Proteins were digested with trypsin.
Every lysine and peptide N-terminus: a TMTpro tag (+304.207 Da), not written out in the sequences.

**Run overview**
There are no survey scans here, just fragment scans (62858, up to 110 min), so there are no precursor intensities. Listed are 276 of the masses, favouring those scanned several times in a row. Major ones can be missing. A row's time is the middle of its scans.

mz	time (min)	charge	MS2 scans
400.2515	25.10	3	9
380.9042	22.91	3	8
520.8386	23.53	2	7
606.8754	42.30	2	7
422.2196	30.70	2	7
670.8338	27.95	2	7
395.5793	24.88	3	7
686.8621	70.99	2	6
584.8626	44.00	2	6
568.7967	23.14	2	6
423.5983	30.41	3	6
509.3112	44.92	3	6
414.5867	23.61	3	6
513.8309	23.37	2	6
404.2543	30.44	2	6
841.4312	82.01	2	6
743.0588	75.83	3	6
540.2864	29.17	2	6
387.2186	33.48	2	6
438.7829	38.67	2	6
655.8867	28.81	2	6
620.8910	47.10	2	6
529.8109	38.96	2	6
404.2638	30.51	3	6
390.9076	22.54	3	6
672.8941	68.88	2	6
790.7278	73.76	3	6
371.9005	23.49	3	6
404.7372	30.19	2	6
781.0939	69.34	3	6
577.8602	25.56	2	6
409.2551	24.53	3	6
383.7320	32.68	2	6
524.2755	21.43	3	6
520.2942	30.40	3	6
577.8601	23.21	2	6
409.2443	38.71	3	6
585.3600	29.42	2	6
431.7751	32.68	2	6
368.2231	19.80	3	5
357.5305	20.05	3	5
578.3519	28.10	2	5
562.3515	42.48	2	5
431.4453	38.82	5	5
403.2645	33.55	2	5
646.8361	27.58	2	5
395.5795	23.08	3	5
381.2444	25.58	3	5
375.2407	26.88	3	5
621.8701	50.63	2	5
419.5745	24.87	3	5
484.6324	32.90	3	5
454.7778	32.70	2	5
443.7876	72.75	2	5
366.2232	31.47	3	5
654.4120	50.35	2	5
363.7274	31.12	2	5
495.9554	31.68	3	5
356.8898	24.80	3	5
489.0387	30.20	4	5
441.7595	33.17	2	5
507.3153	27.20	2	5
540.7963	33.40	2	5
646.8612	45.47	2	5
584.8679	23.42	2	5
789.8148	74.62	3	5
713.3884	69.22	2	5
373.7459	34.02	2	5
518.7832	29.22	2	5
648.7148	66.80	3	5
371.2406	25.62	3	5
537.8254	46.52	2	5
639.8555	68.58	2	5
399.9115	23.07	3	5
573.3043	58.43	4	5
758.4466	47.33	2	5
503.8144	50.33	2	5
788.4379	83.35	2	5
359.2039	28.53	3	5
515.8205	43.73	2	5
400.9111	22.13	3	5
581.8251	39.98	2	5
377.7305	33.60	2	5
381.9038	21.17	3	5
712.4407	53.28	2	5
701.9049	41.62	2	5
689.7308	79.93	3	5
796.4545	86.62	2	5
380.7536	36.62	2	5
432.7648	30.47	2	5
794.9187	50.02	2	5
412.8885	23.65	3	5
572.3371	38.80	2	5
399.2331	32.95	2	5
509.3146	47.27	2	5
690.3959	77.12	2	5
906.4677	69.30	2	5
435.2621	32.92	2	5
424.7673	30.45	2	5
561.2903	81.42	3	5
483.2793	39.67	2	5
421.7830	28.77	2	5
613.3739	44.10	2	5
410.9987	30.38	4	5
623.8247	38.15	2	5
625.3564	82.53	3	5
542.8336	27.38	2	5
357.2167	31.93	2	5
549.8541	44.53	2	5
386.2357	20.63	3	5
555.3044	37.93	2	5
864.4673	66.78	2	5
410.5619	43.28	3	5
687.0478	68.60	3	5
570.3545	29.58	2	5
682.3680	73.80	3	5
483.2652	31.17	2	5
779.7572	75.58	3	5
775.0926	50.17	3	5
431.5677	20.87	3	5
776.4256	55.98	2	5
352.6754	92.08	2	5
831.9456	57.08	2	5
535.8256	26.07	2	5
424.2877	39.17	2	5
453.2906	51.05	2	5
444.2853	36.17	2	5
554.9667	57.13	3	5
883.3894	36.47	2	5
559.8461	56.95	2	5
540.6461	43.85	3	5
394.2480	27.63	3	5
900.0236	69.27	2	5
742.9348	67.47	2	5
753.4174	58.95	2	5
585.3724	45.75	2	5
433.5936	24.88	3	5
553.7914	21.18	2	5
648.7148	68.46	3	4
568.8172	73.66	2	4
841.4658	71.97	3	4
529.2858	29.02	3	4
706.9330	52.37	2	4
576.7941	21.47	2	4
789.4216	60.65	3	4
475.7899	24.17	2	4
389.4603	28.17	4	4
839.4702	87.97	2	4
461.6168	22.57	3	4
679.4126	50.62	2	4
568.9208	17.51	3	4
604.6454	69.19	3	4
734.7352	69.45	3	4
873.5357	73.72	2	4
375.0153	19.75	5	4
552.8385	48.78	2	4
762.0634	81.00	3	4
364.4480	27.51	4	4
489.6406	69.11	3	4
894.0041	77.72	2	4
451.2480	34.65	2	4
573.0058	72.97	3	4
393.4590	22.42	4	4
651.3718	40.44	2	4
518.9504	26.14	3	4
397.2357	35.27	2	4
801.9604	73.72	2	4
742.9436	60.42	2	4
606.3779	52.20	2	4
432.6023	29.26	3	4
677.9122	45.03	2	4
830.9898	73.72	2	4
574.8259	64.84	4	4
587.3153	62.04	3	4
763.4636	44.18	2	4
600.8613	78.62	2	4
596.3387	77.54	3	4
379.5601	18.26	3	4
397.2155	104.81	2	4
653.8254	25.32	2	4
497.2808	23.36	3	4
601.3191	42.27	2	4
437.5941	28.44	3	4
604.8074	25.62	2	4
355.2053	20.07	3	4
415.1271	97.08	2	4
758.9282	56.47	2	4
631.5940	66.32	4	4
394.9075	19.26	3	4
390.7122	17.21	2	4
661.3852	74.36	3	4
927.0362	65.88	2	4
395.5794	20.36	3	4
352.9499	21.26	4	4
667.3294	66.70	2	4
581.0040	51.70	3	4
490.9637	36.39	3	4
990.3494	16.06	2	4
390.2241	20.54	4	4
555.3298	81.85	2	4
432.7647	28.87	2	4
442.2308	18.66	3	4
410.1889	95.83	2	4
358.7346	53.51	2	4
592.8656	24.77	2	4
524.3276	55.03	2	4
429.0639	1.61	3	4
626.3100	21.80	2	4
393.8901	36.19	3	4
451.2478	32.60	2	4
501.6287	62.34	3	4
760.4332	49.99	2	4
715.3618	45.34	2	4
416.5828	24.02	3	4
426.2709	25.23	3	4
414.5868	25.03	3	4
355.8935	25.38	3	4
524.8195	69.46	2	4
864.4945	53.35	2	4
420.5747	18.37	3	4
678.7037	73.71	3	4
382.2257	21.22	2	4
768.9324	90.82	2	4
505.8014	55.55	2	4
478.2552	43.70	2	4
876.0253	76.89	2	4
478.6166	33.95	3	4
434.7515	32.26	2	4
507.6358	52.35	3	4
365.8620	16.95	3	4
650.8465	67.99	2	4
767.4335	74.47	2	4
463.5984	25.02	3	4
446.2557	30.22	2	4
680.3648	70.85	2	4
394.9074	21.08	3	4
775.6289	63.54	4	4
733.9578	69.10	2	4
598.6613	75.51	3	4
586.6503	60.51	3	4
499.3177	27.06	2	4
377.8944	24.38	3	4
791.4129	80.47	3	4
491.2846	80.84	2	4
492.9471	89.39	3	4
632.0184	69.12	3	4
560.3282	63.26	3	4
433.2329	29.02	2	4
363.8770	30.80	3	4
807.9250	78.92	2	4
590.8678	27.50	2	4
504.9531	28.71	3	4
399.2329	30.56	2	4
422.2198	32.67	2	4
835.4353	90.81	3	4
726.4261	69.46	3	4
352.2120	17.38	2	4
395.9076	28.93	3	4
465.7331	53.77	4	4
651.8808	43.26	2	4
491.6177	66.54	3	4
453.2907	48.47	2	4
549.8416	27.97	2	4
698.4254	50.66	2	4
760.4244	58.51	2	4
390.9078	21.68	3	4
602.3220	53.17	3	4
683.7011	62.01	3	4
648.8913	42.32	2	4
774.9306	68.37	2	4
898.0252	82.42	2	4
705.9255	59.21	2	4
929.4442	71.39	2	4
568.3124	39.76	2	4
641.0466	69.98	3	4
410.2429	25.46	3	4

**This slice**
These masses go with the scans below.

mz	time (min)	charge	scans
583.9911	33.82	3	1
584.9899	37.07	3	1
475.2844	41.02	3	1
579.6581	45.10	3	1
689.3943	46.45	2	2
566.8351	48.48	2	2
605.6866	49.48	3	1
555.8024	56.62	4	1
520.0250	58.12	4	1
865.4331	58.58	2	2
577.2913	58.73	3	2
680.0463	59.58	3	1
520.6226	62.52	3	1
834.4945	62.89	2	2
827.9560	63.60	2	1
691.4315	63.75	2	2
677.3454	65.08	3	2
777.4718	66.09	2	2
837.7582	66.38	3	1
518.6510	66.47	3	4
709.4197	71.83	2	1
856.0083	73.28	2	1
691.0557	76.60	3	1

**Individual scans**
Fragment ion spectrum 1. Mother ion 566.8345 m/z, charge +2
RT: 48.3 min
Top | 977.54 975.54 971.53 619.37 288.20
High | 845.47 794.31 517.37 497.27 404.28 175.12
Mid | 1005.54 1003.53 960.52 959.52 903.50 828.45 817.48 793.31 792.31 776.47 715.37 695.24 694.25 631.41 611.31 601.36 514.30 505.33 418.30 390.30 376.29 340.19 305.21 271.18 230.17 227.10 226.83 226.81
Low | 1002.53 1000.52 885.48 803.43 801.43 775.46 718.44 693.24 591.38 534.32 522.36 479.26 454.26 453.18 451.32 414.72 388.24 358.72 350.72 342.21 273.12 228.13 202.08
Labelled peaks:
175.12 y1
271.18 y2-NH3
288.20 y2
305.21 intact tag
340.19 internal-PEL
390.30 a1
418.30 b1
497.27 y4-NH3
505.33 b2
514.30 y4
591.38 a3
601.36 b3-H2O
611.31 y5-NH3
619.37 b3
715.37 y6
817.48 a5
828.45 b5-NH3
845.47 b5
Possible identities:
- LSNPELR (highly likely, 95%)

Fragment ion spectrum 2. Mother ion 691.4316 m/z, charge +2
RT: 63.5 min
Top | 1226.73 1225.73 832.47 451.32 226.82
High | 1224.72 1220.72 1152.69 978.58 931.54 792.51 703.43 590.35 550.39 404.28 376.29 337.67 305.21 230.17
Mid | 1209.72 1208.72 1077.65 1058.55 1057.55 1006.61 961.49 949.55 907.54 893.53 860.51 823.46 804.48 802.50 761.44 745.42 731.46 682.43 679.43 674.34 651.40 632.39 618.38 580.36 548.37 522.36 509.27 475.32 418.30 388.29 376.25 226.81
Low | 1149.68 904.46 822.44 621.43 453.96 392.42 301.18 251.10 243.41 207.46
Labelled peaks:
305.21 intact tag
376.29 a1
404.28 b1
451.32 y1
475.32 b2
550.39 y2
590.35 b3
679.43 y3
682.43 precursor-H2O 2+
703.43 b4
792.51 y4
804.48 a5
832.47 b5
907.54 y5
931.54 b6
978.58 y6
Possible identities:
- VADLEVK (almost certain, 99%)

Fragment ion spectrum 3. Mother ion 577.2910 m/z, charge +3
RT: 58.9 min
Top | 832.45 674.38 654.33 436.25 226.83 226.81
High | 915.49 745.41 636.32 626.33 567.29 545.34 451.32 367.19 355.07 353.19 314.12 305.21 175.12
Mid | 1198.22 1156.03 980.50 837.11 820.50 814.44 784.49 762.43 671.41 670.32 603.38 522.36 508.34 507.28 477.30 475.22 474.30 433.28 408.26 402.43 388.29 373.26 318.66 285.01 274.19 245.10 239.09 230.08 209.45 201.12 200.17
Labelled peaks:
175.12 y1
201.12 internal-TV
245.10 internal-PM[Oxidation]
274.19 y2
305.21 intact tag
373.26 y3
408.26 a1
436.25 b1
474.30 y4
545.34 y5
567.29 b2
626.33 a3
636.32 b3-H2O
654.33 b3
674.38 y6
745.41 y7
814.44 y8-H2O
832.45 y8
915.49 y9-CH4SO
Possible identities:
- MMSPM[Oxidation]SAEATVVR (almost certain, 99%)

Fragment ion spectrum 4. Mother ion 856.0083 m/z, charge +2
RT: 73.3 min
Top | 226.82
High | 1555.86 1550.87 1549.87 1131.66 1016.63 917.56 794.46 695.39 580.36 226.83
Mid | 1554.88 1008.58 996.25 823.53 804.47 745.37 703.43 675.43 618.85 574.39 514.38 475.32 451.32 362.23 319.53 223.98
Labelled peaks:
362.23 b1
451.32 y1
475.32 b2
574.39 b3
580.36 y2
618.85 y8 2+
675.43 a4
695.39 y3
703.43 b4
794.46 y4
804.47 b5
917.56 b6
1016.63 b7
1131.66 b8
Possible identities:
- GIVETLVN[Deamidated]EK (almost certain, 99%)

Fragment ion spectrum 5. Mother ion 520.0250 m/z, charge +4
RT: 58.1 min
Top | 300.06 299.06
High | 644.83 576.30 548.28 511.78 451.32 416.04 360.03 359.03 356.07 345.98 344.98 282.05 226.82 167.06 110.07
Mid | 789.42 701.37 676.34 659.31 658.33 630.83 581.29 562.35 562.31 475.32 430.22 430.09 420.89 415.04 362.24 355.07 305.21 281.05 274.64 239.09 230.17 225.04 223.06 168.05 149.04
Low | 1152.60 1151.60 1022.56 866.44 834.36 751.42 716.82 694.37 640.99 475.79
Labelled peaks:
110.07 imm. H
274.64 y4 2+
305.21 intact tag
430.22 b8 3+
511.78 b6 2+
548.28 y4
576.30 b7 2+
644.83 b8 2+
658.33 y5-H2O
659.31 y5-NH3
676.34 y5
701.37 b9 2+
789.42 y6
1022.56 b6
1151.60 b7
1152.60 b7 isotope
Possible identities:
- RTPFTDEHLQPFER (highly likely, 90%)

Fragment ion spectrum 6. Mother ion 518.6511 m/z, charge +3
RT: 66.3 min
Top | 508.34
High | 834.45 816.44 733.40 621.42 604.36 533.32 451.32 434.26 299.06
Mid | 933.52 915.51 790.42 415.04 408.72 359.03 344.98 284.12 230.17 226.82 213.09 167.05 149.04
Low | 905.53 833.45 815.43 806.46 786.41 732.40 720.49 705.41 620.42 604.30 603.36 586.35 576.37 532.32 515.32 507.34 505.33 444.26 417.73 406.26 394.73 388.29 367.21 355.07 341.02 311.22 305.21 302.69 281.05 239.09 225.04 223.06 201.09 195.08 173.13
Labelled peaks:
201.09 internal-AE
305.21 intact tag
311.22 y3 2+
406.26 a1
434.26 b1
451.32 y1
505.33 a2
508.34 y2
515.32 b2-H2O
533.32 b2
576.37 a3
586.35 b3-H2O
604.36 b3
621.42 y3
705.41 a4
720.49 y4
733.40 b4
806.46 a5
816.44 b5-H2O
834.45 b5
905.53 a6
915.51 b6-H2O
933.52 b6
Possible identities:
- EVAETVLGK (almost certain, 99%)

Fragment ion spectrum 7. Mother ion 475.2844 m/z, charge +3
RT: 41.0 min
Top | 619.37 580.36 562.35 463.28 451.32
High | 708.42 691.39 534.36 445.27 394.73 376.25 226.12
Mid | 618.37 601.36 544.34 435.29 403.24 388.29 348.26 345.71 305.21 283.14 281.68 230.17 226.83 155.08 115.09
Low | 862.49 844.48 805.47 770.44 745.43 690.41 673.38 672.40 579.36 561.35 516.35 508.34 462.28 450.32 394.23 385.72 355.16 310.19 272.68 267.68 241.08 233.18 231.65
Labelled peaks:
155.08 internal-GP
226.12 internal-PQ
281.68 y2-H2O 2+
283.14 internal-GPQ
305.21 intact tag
345.71 y3-H2O 2+
348.26 a1
355.16 internal-PQE
376.25 b1
394.23 y4-H2O 2+
394.73 y4-NH3 2+
403.24 y4 2+
435.29 a2
445.27 b2-H2O
451.32 y1
463.28 b2
534.36 a3
544.34 b3-H2O
562.35 b3
580.36 y2
601.36 b4-H2O
619.37 b4
690.41 y3-H2O
691.39 y3-NH3
708.42 y3
805.47 y4
844.48 b6
862.49 y5
Possible identities:
- ASVGPQEK (almost certain, 99%)

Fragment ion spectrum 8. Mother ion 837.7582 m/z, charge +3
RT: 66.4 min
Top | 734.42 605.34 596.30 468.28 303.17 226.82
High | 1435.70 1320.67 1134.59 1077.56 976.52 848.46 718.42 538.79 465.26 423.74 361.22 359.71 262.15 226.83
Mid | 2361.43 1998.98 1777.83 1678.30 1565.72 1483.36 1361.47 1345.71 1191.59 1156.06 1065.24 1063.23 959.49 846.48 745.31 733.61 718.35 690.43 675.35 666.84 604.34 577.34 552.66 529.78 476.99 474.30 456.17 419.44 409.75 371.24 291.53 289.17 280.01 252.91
Labelled peaks:
262.15 y2
303.17 b2 2+
359.71 b3 2+
361.22 y3
423.74 b4 2+
465.26 b5-H2O 2+
468.28 b1
474.30 y4
529.78 b6-H2O 2+
538.79 b6 2+
577.34 a2
596.30 b7 2+
605.34 b2
690.43 a3
718.35 y12 2+
718.42 b3
734.42 y6
846.48 b4
848.46 y7
959.49 y8-NH3
976.52 y8
1077.56 y9
1134.59 y10
1191.59 b7
1320.67 y11
1435.70 y12
1777.83 b12
Possible identities:
- YHIQTEDWGTQNPYLVSR (almost certain, 99%)

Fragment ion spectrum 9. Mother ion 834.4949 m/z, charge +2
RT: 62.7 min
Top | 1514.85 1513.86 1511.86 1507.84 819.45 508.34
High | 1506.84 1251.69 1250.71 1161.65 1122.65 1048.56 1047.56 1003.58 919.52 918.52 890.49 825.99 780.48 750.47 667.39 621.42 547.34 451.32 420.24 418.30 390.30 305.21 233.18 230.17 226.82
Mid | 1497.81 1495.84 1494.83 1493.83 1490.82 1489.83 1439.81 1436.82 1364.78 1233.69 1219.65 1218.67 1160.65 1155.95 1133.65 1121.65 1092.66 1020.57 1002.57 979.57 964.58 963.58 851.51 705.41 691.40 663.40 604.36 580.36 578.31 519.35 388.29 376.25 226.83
Labelled peaks:
305.21 intact tag
390.30 a1
418.30 b1
451.32 y1
508.34 y2
519.35 a2
547.34 b2
604.36 b3
621.42 y3
705.41 b4
750.47 y4
819.45 b5
825.99 precursor-NH3 2+
918.52 b6
963.58 y6
964.58 y6 isotope
1047.56 b7
1121.65 y8
1160.65 b8
Possible identities:
- LEGTNVELGK (almost certain, 99%)

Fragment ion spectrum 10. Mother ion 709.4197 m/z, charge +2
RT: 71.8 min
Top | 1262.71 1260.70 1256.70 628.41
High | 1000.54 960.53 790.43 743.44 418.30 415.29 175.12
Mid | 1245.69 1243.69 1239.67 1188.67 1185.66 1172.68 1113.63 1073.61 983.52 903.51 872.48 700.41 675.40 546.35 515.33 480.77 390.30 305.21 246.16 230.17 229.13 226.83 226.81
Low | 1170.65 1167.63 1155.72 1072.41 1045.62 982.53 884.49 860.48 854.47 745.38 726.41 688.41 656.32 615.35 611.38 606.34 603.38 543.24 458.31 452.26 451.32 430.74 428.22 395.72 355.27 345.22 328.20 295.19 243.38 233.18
Labelled peaks:
175.12 y1
229.13 y2-NH3
246.16 y2
305.21 intact tag
328.20 y3-NH3
345.22 y3
390.30 a1
418.30 b1
458.31 y4
515.33 y5
546.35 b2
611.38 y6-NH3
628.41 y6
675.40 b3
700.41 precursor-H2O 2+
726.41 y7-NH3
743.44 y7
790.43 b4
854.47 y8-H2O
872.48 y8
903.51 b5
960.53 b6
982.53 y9-H2O
983.52 y9-NH3
1000.54 y9
1045.62 a7
1073.61 b7
1172.68 b8
Possible identities:
- LQEDLGLVAR (almost certain, 99%)

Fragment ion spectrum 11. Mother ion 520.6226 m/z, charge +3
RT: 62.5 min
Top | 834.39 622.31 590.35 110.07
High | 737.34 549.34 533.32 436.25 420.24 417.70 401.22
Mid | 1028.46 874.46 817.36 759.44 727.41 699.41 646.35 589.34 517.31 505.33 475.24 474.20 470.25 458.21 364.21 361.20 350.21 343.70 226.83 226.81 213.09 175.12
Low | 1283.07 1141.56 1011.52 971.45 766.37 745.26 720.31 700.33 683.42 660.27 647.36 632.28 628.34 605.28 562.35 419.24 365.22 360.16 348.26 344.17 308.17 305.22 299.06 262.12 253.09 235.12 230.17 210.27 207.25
Labelled peaks:
110.07 imm. H
175.12 y1
305.22 intact tag
343.70 b3 2+
401.22 b4 2+
436.25 b1
517.31 y5
549.34 b2
628.34 y6-H2O
646.35 y6
759.44 y7
874.46 y8
1011.52 y9
Possible identities:
- MIHDLEATGIR (almost certain, 99%)
Apparently also in the isolation window: DLGHPDFNWR/3 at m/z 520.93, with y2 361.20, y3 475.24, b2 533.32, b3 590.35, y4 622.31, b4 727.41, y5 737.34, y6 834.39, y7 971.45, y9 1141.56

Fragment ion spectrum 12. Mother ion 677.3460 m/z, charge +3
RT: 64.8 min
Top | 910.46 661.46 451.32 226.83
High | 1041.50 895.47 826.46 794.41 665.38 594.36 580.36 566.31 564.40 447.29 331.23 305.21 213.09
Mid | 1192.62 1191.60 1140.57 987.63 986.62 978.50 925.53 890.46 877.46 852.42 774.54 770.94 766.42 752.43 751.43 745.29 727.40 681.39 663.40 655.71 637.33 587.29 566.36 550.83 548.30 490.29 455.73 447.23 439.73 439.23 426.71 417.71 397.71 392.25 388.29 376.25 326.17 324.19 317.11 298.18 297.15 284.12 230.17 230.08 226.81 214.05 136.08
Labelled peaks:
136.08 imm. Y
305.21 intact tag
317.11 internal-SND
376.25 b1
447.29 b2
451.32 y1
566.36 a3
580.36 y2
594.36 b3
663.40 y3-CH4SO
681.39 b4
727.40 y3
826.46 y4-CH4SO
890.46 y4
910.46 b6
925.53 y5-CH4SO
1041.50 b7
1140.57 b8
Possible identities:
- AAFSNDMVYM[Oxidation]EK (almost certain, 99%)
Apparently also in the isolation window: SSSVETM[Oxidation]PDLPLK/3 at m/z 676.71, with y2 564.40, b3 566.31, y3 661.46, b4 665.38, y4 774.54, b6 895.47, y6 986.62

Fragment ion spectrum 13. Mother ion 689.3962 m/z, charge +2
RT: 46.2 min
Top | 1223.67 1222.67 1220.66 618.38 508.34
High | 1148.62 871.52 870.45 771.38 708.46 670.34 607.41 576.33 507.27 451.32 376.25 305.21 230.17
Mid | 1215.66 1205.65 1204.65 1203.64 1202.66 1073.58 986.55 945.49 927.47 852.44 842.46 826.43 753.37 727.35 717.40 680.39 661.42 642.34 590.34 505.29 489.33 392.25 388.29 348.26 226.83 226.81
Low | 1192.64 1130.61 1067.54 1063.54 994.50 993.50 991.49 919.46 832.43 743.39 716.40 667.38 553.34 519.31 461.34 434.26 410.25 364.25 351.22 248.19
Labelled peaks:
305.21 intact tag
364.25 a1
392.25 b1
451.32 y1
507.27 b2
508.34 y2
607.41 y3
642.34 a3
670.34 b3
680.39 precursor-H2O 2+
708.46 y4
743.39 a4
753.37 b4-H2O
771.38 b4
842.46 a5
852.44 b5-H2O
870.45 b5
871.52 y5
927.47 b6
986.55 y6
Possible identities:
- SN[Deamidated]YTVGK (almost certain, 99%)

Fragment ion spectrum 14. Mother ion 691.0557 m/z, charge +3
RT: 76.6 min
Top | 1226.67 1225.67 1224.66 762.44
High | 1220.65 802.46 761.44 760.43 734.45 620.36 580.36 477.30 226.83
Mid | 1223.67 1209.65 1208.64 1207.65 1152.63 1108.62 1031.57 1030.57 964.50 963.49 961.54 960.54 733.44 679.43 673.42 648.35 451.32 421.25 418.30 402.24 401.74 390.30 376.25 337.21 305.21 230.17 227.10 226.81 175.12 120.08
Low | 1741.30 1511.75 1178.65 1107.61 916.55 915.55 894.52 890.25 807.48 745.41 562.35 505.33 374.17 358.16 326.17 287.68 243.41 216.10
Labelled peaks:
120.08 imm. F
305.21 intact tag
376.25 b1
451.32 y1
477.30 b2
562.35 y2-H2O
580.36 y2
673.42 b4
679.43 y3
802.46 b5
807.48 y4
894.52 y5
915.55 b6
916.55 b6 isotope
1030.57 b7
Possible identities:
- ATPVELDFSQVEK (almost certain, 99%)
Apparently also in the isolation window: ISDIPEFVR/2 at m/z 690.40, with y1 175.12, y3 421.25, b3 620.36, b4 733.44, y6 760.43

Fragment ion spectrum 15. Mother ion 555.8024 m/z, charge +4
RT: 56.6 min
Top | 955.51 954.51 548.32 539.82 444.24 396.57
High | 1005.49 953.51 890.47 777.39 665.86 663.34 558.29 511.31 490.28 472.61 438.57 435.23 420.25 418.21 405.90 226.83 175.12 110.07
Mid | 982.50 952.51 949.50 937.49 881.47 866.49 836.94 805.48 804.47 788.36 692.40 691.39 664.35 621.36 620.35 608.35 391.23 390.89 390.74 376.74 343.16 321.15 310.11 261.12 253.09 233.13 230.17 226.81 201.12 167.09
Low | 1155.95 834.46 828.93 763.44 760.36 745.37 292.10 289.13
Labelled peaks:
110.07 imm. H
175.12 y1
233.13 internal-PY-CO
253.09 internal-HD
261.12 internal-PY
310.11 internal-GHD
321.15 y2-NH3
343.16 internal-DIN
390.74 b4 2+
405.90 b8 3+
418.21 y3-NH3
435.23 y3
444.24 b9 3+
511.31 b6 2+
539.82 b7 2+
548.32 y4
558.29 b12 3+
608.35 b8 2+
663.34 y5
665.86 b9 2+
760.36 y6-NH3
763.44 b4-NH3
777.39 y6
836.94 b12 2+
890.47 y7
1005.49 y8
Possible identities:
- RGYVLQGHDINDLPYR (almost certain, 99%)
Apparently also in the isolation window: TVDALMR/2 at m/z 555.32, with y4 490.28, b3 620.35, b4 691.39, b5 804.47

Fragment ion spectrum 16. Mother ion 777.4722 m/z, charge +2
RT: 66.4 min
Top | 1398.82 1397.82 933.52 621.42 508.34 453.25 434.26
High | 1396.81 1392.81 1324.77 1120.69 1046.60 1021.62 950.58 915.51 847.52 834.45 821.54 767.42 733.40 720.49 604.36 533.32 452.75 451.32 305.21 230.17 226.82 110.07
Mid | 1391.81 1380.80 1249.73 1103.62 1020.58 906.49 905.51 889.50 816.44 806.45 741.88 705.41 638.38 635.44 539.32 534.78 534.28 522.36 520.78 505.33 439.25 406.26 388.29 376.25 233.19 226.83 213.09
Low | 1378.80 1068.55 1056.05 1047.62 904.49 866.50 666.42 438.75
The same neutral mass as scan 6, at another charge and at about the same time. The peaks in common include that scan's b3, b4, b5, b6, y1, y2, y3 and y4.
Labelled peaks:
305.21 intact tag
406.26 a1
434.26 b1
451.32 y1
505.33 a2
508.34 y2
533.32 b2
604.36 b3
621.42 y3
705.41 a4
720.49 y4
733.40 b4
806.45 a5
816.44 b5-H2O
821.54 y5
834.45 b5
915.51 b6-H2O
933.52 b6
950.58 y6
1021.62 y7
1046.60 b7
1103.62 b8
1120.69 y8
Possible identities:
- EVAETVLGK (almost certain, 99%)
Apparently also in the isolation window: AYVEHYIQGDPDLAK/3 at m/z 776.42, with y2 522.36, b2 539.32, y3 635.44, b3 638.38, b4 767.42, y5 847.52, b5 904.49

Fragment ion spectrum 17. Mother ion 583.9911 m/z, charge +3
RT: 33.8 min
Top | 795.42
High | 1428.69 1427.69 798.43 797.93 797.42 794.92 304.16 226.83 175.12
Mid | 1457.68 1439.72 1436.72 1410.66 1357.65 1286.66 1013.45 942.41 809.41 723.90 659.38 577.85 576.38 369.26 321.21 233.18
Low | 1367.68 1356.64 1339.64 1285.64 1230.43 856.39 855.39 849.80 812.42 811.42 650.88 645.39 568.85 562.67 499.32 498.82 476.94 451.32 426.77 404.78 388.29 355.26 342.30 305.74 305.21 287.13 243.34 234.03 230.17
Labelled peaks:
175.12 y1
287.13 y2-NH3
304.16 y2
305.21 intact tag
369.26 b1 2+
404.78 b2 2+
498.82 b4 2+
568.85 b6-H2O 2+
577.85 b6 2+
659.38 b7 2+
723.90 b8 2+
855.39 y7
942.41 y8
1013.45 y9
Possible identities:
- KASTGTYEER (almost certain, 99%)

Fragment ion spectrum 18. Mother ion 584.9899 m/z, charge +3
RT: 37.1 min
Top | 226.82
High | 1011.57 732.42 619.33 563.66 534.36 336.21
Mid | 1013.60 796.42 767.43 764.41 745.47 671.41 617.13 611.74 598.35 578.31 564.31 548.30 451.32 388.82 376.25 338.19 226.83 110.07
Labelled peaks:
110.07 imm. H
451.32 y1
534.36 y2-CH4SO
548.30 b2
563.66 precursor-CH4SO 3+
578.31 b8 2+
598.35 y2
619.33 b3
671.41 y3-CH4SO
732.42 b4
Possible identities:
- NEALQASHM[Oxidation]K (almost certain, 99%)

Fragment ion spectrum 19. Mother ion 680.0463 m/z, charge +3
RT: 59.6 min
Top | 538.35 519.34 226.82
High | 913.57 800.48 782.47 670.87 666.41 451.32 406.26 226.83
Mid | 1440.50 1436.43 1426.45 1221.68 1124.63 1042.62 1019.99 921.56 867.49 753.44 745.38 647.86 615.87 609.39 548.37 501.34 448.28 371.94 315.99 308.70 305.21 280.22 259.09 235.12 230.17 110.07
Labelled peaks:
259.09 internal-EE
305.21 intact tag
406.26 b1
451.32 y1
501.34 b2-H2O
519.34 b2
538.35 y2
609.39 y3
666.41 y4
753.44 y5
782.47 b5-H2O
800.48 b5
867.49 y6
913.57 b6
1042.62 b7
Possible identities:
- TLPPSLEENSGASK (almost certain, 99%)

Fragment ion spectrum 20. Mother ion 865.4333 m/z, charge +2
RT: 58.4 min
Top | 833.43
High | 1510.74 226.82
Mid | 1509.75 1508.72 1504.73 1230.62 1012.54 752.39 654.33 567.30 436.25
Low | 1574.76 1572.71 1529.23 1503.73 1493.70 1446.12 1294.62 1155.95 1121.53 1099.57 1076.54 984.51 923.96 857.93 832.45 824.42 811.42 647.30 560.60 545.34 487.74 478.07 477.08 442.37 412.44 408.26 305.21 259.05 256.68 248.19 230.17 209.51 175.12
Same neutral mass as scan 3, at another charge. The peaks in common include that scan's b1, b2, b3, y1, y5 and y8.
Labelled peaks:
175.12 y1
305.21 intact tag
408.26 a1
436.25 b1
545.34 y5
567.30 b2
654.33 b3
832.45 y8
833.43 precursor-CH4SO 2+
1012.54 y10-CH4SO
1076.54 y10
1099.57 y11-CH4SO
1121.53 b8-CH4SO
1230.62 y12-CH4SO
1294.62 y12
Possible identities:
- MMSPM[Oxidation]SAEATVVR (highly likely, 90%)

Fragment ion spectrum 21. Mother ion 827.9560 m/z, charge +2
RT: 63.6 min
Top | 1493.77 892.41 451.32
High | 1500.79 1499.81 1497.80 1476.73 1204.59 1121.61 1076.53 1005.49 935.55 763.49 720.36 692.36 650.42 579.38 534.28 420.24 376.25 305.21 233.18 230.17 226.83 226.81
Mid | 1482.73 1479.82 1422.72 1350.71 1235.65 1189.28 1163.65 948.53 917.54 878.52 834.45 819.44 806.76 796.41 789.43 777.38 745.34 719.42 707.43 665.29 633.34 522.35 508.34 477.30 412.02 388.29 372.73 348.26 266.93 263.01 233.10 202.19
Labelled peaks:
305.21 intact tag
420.24 b1
451.32 y1
534.28 b2
579.38 y2
650.42 y3
692.36 a3
720.36 b3
763.49 y4
777.38 b4
819.44 precursor-NH3 2+
878.52 y5
892.41 b5
917.54 y6-H2O
935.55 y6
1005.49 b6
1076.53 b7
1121.61 y7
1204.59 b8
1235.65 y8
Possible identities:
- DNWGDLAQK (almost certain, 99%)

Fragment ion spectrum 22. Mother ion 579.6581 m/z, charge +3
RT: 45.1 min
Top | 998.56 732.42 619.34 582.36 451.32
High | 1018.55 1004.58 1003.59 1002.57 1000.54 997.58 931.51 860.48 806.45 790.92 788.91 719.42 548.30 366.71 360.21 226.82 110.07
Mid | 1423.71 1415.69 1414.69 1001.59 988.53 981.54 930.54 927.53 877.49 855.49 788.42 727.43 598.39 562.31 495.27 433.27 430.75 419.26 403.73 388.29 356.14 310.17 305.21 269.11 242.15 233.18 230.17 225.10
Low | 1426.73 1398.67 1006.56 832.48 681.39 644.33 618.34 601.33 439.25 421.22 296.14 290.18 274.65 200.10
Relative to scan 18, the neutral mass is about 16.00 Da lighter. Shared peaks include scan 18's b2, b3, b4 and y1. Shifted by that mass: scan 18's y2 to 582.36.
Labelled peaks:
110.07 imm. H
200.10 internal-QA
225.10 internal-SH
242.15 internal-LQ
269.11 internal-HM
296.14 internal-ASH
305.21 intact tag
356.14 internal-SHM
360.21 y3 2+
403.73 y4 2+
419.26 b1
439.25 y5 2+
451.32 y1
548.30 b2
582.36 y2
601.33 b3-H2O
619.34 b3
719.42 y3
732.42 b4
806.45 y4
832.48 a5
860.48 b5
877.49 y5
931.51 b6
988.53 y6-NH3
1000.54 b7-H2O
1018.55 b7
Possible identities:
- NEALQASHMK (almost certain, 99%)

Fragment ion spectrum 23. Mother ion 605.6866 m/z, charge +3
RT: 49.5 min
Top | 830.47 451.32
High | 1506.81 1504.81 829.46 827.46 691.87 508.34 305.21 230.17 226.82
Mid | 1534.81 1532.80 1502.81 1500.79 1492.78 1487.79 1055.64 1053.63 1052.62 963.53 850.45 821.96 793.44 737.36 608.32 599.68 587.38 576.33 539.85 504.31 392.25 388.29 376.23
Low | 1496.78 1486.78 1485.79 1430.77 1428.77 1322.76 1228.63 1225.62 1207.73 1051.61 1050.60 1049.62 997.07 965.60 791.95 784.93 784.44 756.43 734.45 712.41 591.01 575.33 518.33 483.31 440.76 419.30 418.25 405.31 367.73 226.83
Labelled peaks:
305.21 intact tag
367.73 y4-NH3 2+
392.25 b1
418.25 y5-NH3 2+
451.32 y1
483.31 y6 2+
539.85 y7 2+
599.68 precursor-H2O 3+
608.32 b3
712.41 y10 2+
734.45 y4-NH3
737.36 b4
850.45 b5
963.53 b6
965.60 y6
1207.73 y8
1322.76 y9
Possible identities:
- STDELITGSRK (almost certain, 99%)

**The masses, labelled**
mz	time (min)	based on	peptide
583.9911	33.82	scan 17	KASTGTYEER
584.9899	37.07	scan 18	NEALQASHM[Oxidation]K
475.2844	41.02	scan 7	ASVGPQEK
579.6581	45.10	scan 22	NEALQASHMK
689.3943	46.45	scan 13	SN[Deamidated]YTVGK
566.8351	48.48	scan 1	LSNPELR
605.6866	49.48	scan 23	STDELITGSRK
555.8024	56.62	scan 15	RGYVLQGHDINDLPYR
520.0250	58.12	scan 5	RTPFTDEHLQPFER
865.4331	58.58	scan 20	MMSPM[Oxidation]SAEATVVR
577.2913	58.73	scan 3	MMSPM[Oxidation]SAEATVVR
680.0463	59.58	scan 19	TLPPSLEENSGASK
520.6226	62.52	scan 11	MIHDLEATGIR
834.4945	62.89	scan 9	LEGTNVELGK
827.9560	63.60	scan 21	DNWGDLAQK
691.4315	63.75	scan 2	VADLEVK
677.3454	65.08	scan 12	AAFSNDMVYM[Oxidation]EK
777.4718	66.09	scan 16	EVAETVLGK
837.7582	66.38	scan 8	YHIQTEDWGTQNPYLVSR
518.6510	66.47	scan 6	EVAETVLGK
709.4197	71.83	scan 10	LQEDLGLVAR
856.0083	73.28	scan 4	GIVETLVN[Deamidated]EK
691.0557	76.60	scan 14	ATPVELDFSQVEK